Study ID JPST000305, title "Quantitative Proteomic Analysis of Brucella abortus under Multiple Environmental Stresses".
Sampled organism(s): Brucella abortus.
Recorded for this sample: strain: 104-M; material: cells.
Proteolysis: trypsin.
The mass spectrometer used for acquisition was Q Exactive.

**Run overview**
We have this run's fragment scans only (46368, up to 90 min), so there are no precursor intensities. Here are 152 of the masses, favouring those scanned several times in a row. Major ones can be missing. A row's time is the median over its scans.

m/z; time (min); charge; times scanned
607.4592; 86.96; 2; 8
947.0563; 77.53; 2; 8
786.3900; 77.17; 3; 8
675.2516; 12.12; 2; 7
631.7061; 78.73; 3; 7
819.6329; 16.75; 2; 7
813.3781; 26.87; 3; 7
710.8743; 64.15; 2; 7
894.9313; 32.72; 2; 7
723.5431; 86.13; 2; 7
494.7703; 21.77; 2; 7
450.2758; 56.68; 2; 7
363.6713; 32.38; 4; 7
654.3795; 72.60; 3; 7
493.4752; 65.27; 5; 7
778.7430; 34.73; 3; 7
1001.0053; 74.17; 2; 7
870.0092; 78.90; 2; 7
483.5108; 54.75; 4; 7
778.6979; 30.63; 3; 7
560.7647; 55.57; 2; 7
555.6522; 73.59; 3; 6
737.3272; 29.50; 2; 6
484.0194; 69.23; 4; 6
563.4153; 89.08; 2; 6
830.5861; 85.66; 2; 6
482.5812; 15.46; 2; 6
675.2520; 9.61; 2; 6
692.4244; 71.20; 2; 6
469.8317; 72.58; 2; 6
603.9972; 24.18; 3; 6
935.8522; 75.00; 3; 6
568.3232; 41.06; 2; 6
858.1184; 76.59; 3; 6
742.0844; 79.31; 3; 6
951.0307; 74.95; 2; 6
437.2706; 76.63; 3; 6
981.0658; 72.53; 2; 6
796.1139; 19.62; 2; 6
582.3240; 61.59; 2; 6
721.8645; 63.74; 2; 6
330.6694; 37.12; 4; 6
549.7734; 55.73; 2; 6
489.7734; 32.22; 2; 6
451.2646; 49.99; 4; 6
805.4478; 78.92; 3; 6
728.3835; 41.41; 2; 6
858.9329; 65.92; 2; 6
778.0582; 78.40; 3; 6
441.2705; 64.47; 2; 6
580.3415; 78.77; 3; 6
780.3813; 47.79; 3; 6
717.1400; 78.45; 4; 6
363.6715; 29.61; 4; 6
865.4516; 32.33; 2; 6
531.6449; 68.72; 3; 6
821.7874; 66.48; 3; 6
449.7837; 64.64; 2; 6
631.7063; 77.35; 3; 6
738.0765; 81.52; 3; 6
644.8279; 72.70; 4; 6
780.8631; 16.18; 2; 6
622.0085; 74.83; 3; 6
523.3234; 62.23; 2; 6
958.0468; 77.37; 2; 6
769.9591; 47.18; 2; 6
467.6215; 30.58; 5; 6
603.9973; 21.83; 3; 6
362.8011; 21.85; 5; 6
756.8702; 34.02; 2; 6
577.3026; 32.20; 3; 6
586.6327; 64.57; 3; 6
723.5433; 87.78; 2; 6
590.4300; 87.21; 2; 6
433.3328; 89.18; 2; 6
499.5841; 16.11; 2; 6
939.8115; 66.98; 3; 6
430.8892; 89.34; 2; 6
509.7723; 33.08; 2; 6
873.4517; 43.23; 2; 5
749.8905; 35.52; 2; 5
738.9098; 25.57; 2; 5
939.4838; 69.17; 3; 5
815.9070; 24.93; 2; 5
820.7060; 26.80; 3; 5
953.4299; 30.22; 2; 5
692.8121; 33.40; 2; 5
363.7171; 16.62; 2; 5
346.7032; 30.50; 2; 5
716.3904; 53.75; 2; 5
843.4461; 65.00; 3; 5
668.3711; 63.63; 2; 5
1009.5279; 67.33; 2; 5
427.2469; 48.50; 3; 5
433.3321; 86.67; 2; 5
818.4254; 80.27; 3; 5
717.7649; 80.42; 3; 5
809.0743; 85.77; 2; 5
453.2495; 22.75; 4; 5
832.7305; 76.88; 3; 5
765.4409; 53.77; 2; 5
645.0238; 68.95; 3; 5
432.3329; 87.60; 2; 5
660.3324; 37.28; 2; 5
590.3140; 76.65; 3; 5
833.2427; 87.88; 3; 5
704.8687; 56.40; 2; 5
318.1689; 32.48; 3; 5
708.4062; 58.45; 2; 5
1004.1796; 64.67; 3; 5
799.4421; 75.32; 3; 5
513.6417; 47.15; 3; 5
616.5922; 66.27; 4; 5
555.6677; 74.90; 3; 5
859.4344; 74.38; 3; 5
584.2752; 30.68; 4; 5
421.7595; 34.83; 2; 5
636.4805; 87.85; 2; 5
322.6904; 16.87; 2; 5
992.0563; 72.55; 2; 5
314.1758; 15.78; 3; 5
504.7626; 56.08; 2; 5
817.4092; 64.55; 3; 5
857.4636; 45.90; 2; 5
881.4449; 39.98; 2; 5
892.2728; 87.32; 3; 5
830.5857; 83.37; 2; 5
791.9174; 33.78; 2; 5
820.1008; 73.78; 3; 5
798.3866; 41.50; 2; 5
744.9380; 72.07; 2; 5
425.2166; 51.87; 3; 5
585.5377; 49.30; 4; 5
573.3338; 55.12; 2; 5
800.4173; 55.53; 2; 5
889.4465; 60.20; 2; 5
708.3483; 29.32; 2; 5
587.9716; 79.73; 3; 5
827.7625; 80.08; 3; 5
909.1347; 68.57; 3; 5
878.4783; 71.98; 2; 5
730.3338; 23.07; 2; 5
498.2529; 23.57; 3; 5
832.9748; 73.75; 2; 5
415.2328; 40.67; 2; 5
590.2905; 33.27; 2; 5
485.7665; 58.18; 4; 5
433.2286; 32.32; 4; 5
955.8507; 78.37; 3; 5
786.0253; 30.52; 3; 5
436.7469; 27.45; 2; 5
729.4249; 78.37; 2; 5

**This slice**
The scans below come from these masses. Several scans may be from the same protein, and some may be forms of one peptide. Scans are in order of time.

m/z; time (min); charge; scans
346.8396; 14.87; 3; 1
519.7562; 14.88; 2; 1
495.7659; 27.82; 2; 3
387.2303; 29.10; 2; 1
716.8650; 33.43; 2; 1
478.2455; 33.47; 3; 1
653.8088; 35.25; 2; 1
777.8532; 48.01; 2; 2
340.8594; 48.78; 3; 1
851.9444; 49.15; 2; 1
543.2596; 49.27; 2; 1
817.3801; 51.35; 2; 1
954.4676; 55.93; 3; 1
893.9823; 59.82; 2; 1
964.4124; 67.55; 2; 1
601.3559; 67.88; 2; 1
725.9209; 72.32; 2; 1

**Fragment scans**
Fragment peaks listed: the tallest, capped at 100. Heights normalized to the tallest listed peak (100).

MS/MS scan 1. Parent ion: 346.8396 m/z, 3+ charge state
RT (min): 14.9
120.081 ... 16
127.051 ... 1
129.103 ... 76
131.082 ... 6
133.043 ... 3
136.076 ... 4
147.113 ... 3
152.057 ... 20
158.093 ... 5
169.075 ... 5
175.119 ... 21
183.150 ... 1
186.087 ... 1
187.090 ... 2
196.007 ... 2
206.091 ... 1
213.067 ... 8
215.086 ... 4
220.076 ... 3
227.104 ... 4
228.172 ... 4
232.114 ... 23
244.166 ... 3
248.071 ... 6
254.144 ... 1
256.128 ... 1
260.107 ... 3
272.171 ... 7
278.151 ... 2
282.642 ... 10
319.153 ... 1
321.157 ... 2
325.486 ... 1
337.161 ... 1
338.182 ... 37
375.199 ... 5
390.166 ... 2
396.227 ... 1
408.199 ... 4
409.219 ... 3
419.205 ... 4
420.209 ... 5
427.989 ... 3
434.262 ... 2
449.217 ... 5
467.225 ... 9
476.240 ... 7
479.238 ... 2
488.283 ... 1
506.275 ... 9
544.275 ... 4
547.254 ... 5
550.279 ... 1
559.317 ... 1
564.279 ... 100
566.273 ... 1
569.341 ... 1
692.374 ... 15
Suggested sequence: SC[+57.0215]VKPEYR [0.99]
Fragment assignments: imm. C(cam) 133.043 | imm. Y 136.076 | y1-NH3 158.093 | y1 175.119 | a2 220.076 | internal PE 227.104 | internal VK 228.172 | internal C[+57.0215]V-CO 232.114 | b2 248.071 | internal C[+57.0215]V 260.107 | y4++ 282.642 | y2-NH3 321.157 | y2 338.182 | internal PEY 390.166 | y6++ 396.227 | y3-H2O 449.217 | y3 467.225 | y7++ 476.240 | y4-NH3 547.254 | y4 564.279 | y5 692.374

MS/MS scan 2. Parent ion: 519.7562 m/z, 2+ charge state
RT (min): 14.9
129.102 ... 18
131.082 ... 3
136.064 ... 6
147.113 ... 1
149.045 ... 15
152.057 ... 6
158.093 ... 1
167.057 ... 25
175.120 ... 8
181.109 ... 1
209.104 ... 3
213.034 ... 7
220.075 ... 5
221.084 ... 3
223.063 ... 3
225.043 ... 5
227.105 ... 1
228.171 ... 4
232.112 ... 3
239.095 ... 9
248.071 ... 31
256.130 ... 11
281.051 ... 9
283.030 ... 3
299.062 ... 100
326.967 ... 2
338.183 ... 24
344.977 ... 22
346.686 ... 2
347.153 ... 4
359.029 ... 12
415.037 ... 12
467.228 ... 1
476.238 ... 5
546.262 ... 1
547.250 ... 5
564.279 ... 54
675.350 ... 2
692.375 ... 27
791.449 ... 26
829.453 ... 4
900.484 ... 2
The same neutral mass as scan 1, in a different charge state and at about the same time. The peaks in common include scan 1's b2, y1, y2, y3, y4, y5 and y7++.
Suggested sequence: SC[+57.0215]VKPEYR [0.99]
Fragment assignments: y1-NH3 158.093 | y1 175.120 | a2 220.075 | b2 248.071 | y2 338.183 | y3 467.228 | y7++ 476.238 | y4-NH3 547.250 | y4 564.279 | y5-NH3 675.350 | y5 692.375 | y6 791.449

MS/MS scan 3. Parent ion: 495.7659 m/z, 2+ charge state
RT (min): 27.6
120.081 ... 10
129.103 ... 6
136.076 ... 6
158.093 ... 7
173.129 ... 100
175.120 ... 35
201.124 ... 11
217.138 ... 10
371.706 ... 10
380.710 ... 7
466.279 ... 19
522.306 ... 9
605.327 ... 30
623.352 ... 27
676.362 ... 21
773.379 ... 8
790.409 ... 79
Suggested sequence: SINATTLDR [0.99]
Fragment assignments: y1-NH3 158.093 | a2 173.129 | y1 175.120 | b2 201.124 | y5 605.327 | y6 676.362 | y7-NH3 773.379 | y7 790.409

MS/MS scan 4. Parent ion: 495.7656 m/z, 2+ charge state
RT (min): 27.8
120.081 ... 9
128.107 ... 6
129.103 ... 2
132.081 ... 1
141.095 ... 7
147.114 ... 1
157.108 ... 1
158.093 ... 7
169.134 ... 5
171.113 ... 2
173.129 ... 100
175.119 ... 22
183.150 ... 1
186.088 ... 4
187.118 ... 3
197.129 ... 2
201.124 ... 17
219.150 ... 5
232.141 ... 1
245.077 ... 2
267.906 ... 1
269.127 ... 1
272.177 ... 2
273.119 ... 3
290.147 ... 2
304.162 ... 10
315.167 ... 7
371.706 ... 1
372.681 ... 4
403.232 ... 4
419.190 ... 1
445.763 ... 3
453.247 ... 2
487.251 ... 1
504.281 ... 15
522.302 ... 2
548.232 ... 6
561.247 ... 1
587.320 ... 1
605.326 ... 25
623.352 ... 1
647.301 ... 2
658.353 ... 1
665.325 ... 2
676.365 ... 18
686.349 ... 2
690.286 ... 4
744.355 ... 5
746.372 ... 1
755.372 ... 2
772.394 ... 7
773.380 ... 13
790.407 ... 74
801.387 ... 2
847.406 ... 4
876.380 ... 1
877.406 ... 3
Same precursor as scan 3 and at about the same time. Recurring here: that scan's b2, y1, y5, y6 and y7.
Suggested sequence: SINATTLDR [0.99]
Fragment assignments: y1-H2O 157.108 | y1-NH3 158.093 | a2 173.129 | y1 175.119 | internal NA 186.088 | b2 201.124 | y2-NH3 273.119 | y2 290.147 | b3 315.167 | y3 403.232 | b5 487.251 | y4 504.281 | y5-H2O 587.320 | y5 605.326 | y6-H2O 658.353 | y6 676.365 | y7-H2O 772.394 | y7-NH3 773.380 | y7 790.407

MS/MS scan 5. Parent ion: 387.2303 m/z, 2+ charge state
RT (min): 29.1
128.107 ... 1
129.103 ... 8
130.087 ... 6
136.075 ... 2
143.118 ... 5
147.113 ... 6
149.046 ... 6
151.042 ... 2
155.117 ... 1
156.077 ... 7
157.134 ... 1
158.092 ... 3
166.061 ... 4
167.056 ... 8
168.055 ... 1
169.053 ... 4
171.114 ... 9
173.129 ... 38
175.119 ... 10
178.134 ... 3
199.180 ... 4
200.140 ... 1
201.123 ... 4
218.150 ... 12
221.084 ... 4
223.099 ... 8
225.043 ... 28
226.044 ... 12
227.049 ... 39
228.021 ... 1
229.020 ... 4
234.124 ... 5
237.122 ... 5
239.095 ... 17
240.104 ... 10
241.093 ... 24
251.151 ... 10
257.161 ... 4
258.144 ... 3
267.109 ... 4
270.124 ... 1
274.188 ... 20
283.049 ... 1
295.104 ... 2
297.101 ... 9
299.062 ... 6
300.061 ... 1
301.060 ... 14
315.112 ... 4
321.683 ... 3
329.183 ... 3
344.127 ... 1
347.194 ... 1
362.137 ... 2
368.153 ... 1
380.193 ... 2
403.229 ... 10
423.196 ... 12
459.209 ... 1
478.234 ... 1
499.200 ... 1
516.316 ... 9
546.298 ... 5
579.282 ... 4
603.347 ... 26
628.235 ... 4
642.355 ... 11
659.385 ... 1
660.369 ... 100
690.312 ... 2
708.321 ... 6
Suggested sequence: IGSLEVR [0.99]
Fragment assignments: a2 143.118 | y1-NH3 158.092 | b2 171.114 | y1 175.119 | y2-NH3 257.161 | b3 258.144 | y2 274.188 | y6-H2O++ 321.683 | y3 403.229 | y4 516.316 | y5 603.347 | y6-H2O 642.355 | y6 660.369

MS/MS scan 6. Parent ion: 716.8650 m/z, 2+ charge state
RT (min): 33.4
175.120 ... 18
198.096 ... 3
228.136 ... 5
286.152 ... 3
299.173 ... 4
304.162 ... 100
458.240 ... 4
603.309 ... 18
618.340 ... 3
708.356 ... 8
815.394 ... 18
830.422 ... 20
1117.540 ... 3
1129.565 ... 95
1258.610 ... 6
Suggested sequence: LNAYRPDLADER [0.99]
Fragment assignments: y1 175.120 | b2 228.136 | y2-H2O 286.152 | b3 299.173 | y2 304.162 | y5 603.309 | b5 618.340 | precursor-NH3++ 708.356 | y7 815.394 | b7 830.422 | y9-NH3 1117.540 | b10 1129.565 | b11 1258.610

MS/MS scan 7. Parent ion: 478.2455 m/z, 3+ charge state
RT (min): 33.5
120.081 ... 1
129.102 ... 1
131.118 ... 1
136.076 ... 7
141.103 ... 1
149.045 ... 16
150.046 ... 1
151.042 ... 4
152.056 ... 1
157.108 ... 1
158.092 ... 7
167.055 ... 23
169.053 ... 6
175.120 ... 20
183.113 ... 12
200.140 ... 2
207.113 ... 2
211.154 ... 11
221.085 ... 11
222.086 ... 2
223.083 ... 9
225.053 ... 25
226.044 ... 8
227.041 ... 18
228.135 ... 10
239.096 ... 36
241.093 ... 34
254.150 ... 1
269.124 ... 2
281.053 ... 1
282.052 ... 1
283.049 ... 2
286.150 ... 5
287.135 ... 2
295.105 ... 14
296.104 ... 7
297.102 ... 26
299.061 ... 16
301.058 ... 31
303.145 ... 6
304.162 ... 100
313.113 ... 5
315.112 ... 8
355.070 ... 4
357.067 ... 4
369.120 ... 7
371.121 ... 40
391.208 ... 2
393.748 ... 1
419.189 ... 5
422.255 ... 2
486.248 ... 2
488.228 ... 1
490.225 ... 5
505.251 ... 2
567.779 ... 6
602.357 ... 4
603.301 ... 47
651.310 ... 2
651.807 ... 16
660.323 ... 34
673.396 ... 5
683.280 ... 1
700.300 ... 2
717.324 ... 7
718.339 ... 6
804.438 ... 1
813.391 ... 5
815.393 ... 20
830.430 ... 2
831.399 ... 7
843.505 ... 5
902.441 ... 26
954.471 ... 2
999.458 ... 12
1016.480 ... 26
Same neutral mass as scan 6, in a different charge state and at about the same time. Recurring here: that scan's b2, y1, y2 and y7.
Suggested sequence: LNAYRPDLADER [0.99]
Fragment assignments: imm. Y 136.076 | y1-H2O 157.108 | y1-NH3 158.092 | y1 175.120 | a2 200.140 | b2 228.135 | y2-H2O 286.150 | y2-NH3 287.135 | y2 304.162 | internal AYR 391.208 | y3 419.189 | y8++ 486.248 | y4 490.225 | internal NAYR 505.251 | y9++ 567.779 | y11-H2O++ 651.310 | y11-NH3++ 651.807 | y11++ 660.323 | y6 718.339 | b7-NH3 813.391 | y7 815.393 | y8-NH3 954.471

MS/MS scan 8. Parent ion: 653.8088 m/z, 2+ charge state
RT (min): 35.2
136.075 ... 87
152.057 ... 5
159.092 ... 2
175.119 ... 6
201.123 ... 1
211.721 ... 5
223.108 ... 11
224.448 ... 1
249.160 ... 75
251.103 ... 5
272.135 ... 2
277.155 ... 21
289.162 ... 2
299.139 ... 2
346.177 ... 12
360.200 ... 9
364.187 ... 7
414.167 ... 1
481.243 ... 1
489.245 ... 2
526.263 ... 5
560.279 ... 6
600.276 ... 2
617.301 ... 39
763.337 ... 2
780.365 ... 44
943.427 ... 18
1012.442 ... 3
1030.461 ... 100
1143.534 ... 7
Suggested sequence: YISYYGAEANR [0.99]
Fragment assignments: imm. Y 136.075 | y1 175.119 | internal IS 201.123 | internal SY-CO 223.108 | a2 249.160 | internal SY 251.103 | y2-NH3 272.135 | b2 277.155 | y2 289.162 | b3-H2O 346.177 | y3 360.200 | b3 364.187 | internal SYY 414.167 | y4 489.245 | y5 560.279 | y6-NH3 600.276 | y6 617.301 | y7-NH3 763.337 | y7 780.365 | y8 943.427 | y9-H2O 1012.442 | y9 1030.461

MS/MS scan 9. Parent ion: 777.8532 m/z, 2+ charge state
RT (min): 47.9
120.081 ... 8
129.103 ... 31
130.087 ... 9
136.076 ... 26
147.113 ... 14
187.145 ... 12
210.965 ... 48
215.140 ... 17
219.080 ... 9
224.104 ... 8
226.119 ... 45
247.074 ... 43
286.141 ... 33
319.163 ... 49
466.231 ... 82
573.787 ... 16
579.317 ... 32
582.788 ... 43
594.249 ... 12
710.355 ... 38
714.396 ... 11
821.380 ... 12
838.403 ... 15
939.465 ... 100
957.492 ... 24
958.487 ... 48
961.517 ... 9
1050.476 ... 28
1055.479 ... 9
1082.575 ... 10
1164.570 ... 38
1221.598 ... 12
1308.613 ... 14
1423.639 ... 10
Suggested sequence: MDSGPQTQMIFGDK [0.99]
Fragment assignments: imm. F 120.081 | y1-H2O 129.103 | y1-NH3 130.087 | y1 147.113 | a2 219.080 | internal PQ 226.119 | b2 247.074 | y3 319.163 | y4 466.231 | y10-H2O++ 573.787 | y5 579.317 | y10++ 582.788 | y6 710.355 | y7-NH3 821.380 | y7 838.403 | y8 939.465 | y9-NH3 1050.476 | y10 1164.570 | y11 1221.598 | y12 1308.613 | y13 1423.639

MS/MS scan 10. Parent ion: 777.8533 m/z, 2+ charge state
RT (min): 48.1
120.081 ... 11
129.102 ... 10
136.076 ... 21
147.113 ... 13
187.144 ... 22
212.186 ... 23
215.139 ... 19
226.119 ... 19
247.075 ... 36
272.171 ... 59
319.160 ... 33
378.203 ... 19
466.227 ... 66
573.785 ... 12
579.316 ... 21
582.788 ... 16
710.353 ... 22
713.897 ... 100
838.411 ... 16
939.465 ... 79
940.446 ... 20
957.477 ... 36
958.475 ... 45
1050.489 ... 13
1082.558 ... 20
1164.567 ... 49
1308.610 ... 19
The same precursor as scan 9 and at about the same time. Shared peaks include scan 9's y4, y5, y6, y7, y8, y10, y10++ and y12.
Suggested sequence: MDSGPQTQMIFGDK [0.99]
Fragment assignments: imm. F 120.081 | y1-H2O 129.102 | y1 147.113 | internal PQ 226.119 | b2 247.075 | y3 319.160 | y4 466.227 | y10-H2O++ 573.785 | y5 579.316 | y10++ 582.788 | y6 710.353 | y7 838.411 | y8 939.465 | y9-NH3 1050.489 | y10 1164.567 | y12 1308.610

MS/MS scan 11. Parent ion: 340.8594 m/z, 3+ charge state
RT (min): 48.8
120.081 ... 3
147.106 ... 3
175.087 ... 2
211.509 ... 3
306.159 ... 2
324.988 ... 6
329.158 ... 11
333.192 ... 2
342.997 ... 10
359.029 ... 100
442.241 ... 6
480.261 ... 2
Suggested sequence: RGDLVFWK [0.99]
Fragment assignments: imm. F 120.081 | b3 329.158 | y2 333.192 | b4 442.241 | y3 480.261

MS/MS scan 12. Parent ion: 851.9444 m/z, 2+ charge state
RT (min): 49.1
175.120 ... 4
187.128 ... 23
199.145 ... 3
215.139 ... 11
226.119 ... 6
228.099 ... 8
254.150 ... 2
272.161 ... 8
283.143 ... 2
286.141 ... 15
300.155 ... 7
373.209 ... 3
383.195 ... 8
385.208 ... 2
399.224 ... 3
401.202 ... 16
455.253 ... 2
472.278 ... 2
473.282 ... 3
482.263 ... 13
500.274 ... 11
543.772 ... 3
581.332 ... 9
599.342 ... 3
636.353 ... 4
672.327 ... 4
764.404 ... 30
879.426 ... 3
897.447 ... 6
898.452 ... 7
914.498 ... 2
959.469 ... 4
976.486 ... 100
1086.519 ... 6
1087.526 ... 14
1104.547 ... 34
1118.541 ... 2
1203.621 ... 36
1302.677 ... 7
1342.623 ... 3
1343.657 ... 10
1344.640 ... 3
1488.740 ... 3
Suggested sequence: TLGEVVQPDGAYANLR [0.99]
Fragment assignments: y1 175.120 | internal VV 199.145 | b2 215.139 | internal QP 226.119 | b3-H2O 254.150 | b3 272.161 | internal GEV 286.141 | internal LGE 300.155 | a4 373.209 | b4-H2O 383.195 | internal GEVV 385.208 | internal LGEV 399.224 | b4 401.202 | a5 472.278 | y4 473.282 | b5-H2O 482.263 | b5 500.274 | y10-H2O++ 543.772 | b6-H2O 581.332 | b6 599.342 | y5 636.353 | y7 764.404 | y8 879.426 | y9-NH3 959.469 | y9 976.486 | y10-H2O 1086.519 | y10-NH3 1087.526 | y10 1104.547 | y11 1203.621 | y12 1302.677 | y14 1488.740

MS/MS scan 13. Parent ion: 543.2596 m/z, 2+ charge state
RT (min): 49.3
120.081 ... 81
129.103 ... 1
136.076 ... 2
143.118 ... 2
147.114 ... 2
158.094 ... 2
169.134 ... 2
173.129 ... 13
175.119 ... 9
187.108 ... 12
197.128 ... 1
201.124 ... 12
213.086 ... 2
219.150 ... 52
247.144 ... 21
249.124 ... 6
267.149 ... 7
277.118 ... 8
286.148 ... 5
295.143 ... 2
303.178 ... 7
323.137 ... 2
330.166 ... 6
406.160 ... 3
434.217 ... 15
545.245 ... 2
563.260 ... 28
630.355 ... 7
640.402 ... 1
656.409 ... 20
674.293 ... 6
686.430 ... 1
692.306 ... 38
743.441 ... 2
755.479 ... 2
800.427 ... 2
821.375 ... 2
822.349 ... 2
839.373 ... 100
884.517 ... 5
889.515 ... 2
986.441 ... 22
Suggested sequence: VFFEEMGAR [0.99]
Fragment assignments: imm. F 120.081 | y1-NH3 158.094 | y1 175.119 | a2 219.150 | b2 247.144 | internal FE-CO 249.124 | internal FF-CO 267.149 | internal FE 277.118 | y3-NH3 286.148 | internal FF 295.143 | y3 303.178 | internal FEE 406.160 | y4 434.217 | y5-H2O 545.245 | y5 563.260 | y6-H2O 674.293 | y6 692.306 | b7-H2O 822.349 | y7 839.373 | y8 986.441

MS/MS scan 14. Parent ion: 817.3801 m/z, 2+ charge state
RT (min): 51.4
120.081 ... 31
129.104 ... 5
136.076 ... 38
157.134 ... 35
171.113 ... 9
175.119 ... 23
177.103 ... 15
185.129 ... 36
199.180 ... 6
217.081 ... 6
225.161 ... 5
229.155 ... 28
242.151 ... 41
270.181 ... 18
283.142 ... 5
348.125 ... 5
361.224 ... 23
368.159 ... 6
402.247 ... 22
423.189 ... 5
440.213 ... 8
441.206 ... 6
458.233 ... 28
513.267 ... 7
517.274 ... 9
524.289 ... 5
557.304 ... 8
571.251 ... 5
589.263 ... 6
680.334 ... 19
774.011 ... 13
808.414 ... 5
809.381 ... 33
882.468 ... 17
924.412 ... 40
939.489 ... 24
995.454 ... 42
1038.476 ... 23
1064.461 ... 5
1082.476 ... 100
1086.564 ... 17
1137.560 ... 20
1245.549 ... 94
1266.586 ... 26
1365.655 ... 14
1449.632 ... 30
Suggested sequence: ALGFYSADEYDVQR [0.99]
Fragment assignments: imm. F 120.081 | imm. Y 136.076 | a2 157.134 | internal LG 171.113 | y1 175.119 | b2 185.129 | b3 242.151 | internal GFY 368.159 | y3 402.247 | y4 517.274 | y5 680.334 | y6 809.381 | y7 924.412 | y8 995.454 | y9-H2O 1064.461 | y9 1082.476 | y10 1245.549 | y12 1449.632
Looks chimeric with: TETDTFGPIDVPADR, 2+, precursor 817.39. Ions: y5 557.304 | y8 882.468 | y9 939.489 | y10 1086.564

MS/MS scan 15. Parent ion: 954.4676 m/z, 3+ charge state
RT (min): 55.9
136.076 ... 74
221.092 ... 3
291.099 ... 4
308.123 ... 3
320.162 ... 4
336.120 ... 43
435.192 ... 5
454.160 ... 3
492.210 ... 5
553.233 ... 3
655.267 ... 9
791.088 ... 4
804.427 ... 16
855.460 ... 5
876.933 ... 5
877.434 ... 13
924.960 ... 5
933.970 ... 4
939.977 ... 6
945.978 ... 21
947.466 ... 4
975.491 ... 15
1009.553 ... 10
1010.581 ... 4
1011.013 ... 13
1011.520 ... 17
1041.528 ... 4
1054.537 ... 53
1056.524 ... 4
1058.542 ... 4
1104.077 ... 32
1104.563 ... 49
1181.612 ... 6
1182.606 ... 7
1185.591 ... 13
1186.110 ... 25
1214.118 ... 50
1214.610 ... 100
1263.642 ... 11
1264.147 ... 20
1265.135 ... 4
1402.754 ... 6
Suggested sequence: DGYVGYVSAASLERPDGDATHMVVVPR [0.90]
Fragment assignments: imm. Y 136.076 | internal GY 221.092 | a3 308.123 | internal GYV 320.162 | b3 336.120 | b4 435.192 | b5 492.210 | b6 655.267 | y17++ 939.977 | y18++ 975.491 | y9 1009.553 | y19++ 1011.013 | y19++ M+1 1011.520 | y20++ 1054.537 | y21++ 1104.077 | y11 1181.612 | y11 M+1 1182.606 | y22++ 1185.591 | y23++ 1214.118 | y23++ M+1 1214.610 | y24++ 1263.642 | y24++ M+1 1264.147

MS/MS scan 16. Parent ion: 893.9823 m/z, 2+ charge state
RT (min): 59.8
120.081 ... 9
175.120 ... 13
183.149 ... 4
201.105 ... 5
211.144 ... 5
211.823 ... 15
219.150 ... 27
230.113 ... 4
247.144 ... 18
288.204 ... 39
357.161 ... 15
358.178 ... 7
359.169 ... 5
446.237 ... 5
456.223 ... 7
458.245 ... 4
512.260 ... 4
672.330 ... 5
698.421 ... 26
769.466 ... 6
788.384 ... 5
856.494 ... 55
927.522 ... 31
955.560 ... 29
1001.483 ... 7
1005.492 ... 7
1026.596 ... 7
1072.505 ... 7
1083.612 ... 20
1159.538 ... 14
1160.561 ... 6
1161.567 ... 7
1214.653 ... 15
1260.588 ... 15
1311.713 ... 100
Suggested sequence: FVAGTPMQVSAPVVDLR [0.99]
Fragment assignments: imm. F 120.081 | y1 175.120 | a2 219.150 | internal AGT 230.113 | b2 247.144 | y2 288.204 | internal PMQ 357.161 | b5-H2O 458.245 | y6 698.421 | y7 769.466 | y8 856.494 | y9 955.560 | b10-NH3 1001.483 | b11-NH3 1072.505 | y10 1083.612 | y11 1214.653 | y12 1311.713

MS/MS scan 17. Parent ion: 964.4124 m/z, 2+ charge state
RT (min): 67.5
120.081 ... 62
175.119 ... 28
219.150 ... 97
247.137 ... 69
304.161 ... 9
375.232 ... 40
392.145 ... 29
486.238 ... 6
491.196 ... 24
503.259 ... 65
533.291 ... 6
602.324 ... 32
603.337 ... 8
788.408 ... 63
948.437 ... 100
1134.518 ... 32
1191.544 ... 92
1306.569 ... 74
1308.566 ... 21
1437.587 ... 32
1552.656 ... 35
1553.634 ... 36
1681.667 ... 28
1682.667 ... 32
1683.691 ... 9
Suggested sequence: VFEDMDGWC[+57.0215]WVQAER [0.99]
Fragment assignments: imm. F 120.081 | y1 175.119 | a2 219.150 | y2 304.161 | internal FED 392.145 | y4-NH3 486.238 | y4 503.259 | y5 602.324 | y6 788.408 | y7 948.437 | y8 1134.518 | y9 1191.544 | y10 1306.569 | y11 1437.587 | y12 1552.656 | b12 1553.634 | y13 1681.667 | y13 M+1 1682.667

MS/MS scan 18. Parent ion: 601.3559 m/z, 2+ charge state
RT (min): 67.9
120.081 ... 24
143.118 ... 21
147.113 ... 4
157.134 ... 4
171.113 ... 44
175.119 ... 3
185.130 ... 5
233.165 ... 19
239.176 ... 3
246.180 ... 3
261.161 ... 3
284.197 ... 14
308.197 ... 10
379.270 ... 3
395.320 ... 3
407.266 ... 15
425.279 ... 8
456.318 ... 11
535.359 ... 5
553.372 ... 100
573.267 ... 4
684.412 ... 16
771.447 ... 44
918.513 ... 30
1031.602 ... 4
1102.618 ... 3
Suggested sequence: VALFSMPPLVK [0.99]
Fragment assignments: imm. F 120.081 | a2 143.118 | y1 147.113 | internal AL-CO 157.134 | b2 171.113 | internal AL 185.130 | internal LF-CO 233.165 | y2 246.180 | internal LF 261.161 | b3 284.197 | internal PPL 308.197 | internal PPLV 407.266 | y4 456.318 | y5 553.372 | y6 684.412 | y7 771.447 | y8 918.513 | y9 1031.602

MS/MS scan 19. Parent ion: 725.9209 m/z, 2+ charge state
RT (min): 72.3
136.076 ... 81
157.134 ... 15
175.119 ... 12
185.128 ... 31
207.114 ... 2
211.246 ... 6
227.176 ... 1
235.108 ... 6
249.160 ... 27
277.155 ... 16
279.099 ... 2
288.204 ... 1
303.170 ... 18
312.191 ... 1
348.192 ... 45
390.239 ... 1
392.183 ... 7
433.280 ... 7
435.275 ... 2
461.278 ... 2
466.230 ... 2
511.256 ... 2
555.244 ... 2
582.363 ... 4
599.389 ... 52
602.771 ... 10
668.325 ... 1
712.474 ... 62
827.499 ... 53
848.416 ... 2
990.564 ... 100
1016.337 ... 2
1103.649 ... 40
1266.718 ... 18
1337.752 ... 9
Suggested sequence: IAYLYDLPTLIR [0.99]
Fragment assignments: imm. Y 136.076 | a2 157.134 | y1 175.119 | b2 185.128 | internal AY-CO 207.114 | internal LI 227.176 | internal AY 235.108 | internal YL-CO 249.160 | internal YL 277.155 | internal YD 279.099 | y2 288.204 | internal LPT 312.191 | b3 348.192 | internal LYD 392.183 | a4 433.280 | b4 461.278 | internal AYLY 511.256 | internal YLYD 555.244 | y5-NH3 582.363 | y5 599.389 | y6 712.474 | y7 827.499 | y8 990.564 | y9 1103.649 | y10 1266.718 | y11 1337.752

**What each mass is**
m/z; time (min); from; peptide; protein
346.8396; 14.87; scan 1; SC[+57.0215]VKPEYR; olsB
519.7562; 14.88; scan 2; SC[+57.0215]VKPEYR; olsB
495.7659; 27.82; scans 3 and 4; SINATTLDR; NLP/P60 family protein (Q57A87)
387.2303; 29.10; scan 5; IGSLEVR; olsB
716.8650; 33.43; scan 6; LNAYRPDLADER; NLP/P60 family protein (Q57A87)
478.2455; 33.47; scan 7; LNAYRPDLADER; NLP/P60 family protein (Q57A87)
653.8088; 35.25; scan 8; YISYYGAEANR; olsB
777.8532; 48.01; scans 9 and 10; MDSGPQTQMIFGDK; NLP/P60 family protein (Q57A87)
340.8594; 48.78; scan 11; RGDLVFWK; NLP/P60 family protein (Q57A87)
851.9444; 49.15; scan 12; TLGEVVQPDGAYANLR; NLP/P60 family protein (Q57A87)
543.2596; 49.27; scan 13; VFFEEMGAR; olsB
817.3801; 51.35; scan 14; ALGFYSADEYDVQR; olsB
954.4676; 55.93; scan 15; DGYVGYVSAASLERPDGDATHMVVVPR; NLP/P60 family protein (Q57A87)
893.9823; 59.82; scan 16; FVAGTPMQVSAPVVDLR; NLP/P60 family protein (Q57A87)
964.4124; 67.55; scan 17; VFEDMDGWC[+57.0215]WVQAER; NLP/P60 family protein (Q57A87)
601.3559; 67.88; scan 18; VALFSMPPLVK; olsB
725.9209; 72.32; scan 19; IAYLYDLPTLIR; NLP/P60 family protein (Q57A87)

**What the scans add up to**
- Scans 1, 2, 5, 8, 13, 14 and 18: 6 peptides of L-ornithine N(alpha)-acyltransferase (olsB, Q2YNY9). These scans cover residues 23-29, 47-55, 107-120, 136-143, 222-232 and 269-279 of its 281 residues.
- Scans 3, 4, 6, 7, 9, 10, 11, 12, 15, 16, 17 and 19: 9 peptides of NLP/P60 family protein (BruAb1_2152, Q57A87). These scans cover residues 2-10, 12-23, 33-49, 54-67, 70-111, 220-243 and 277-288 of its 290 residues.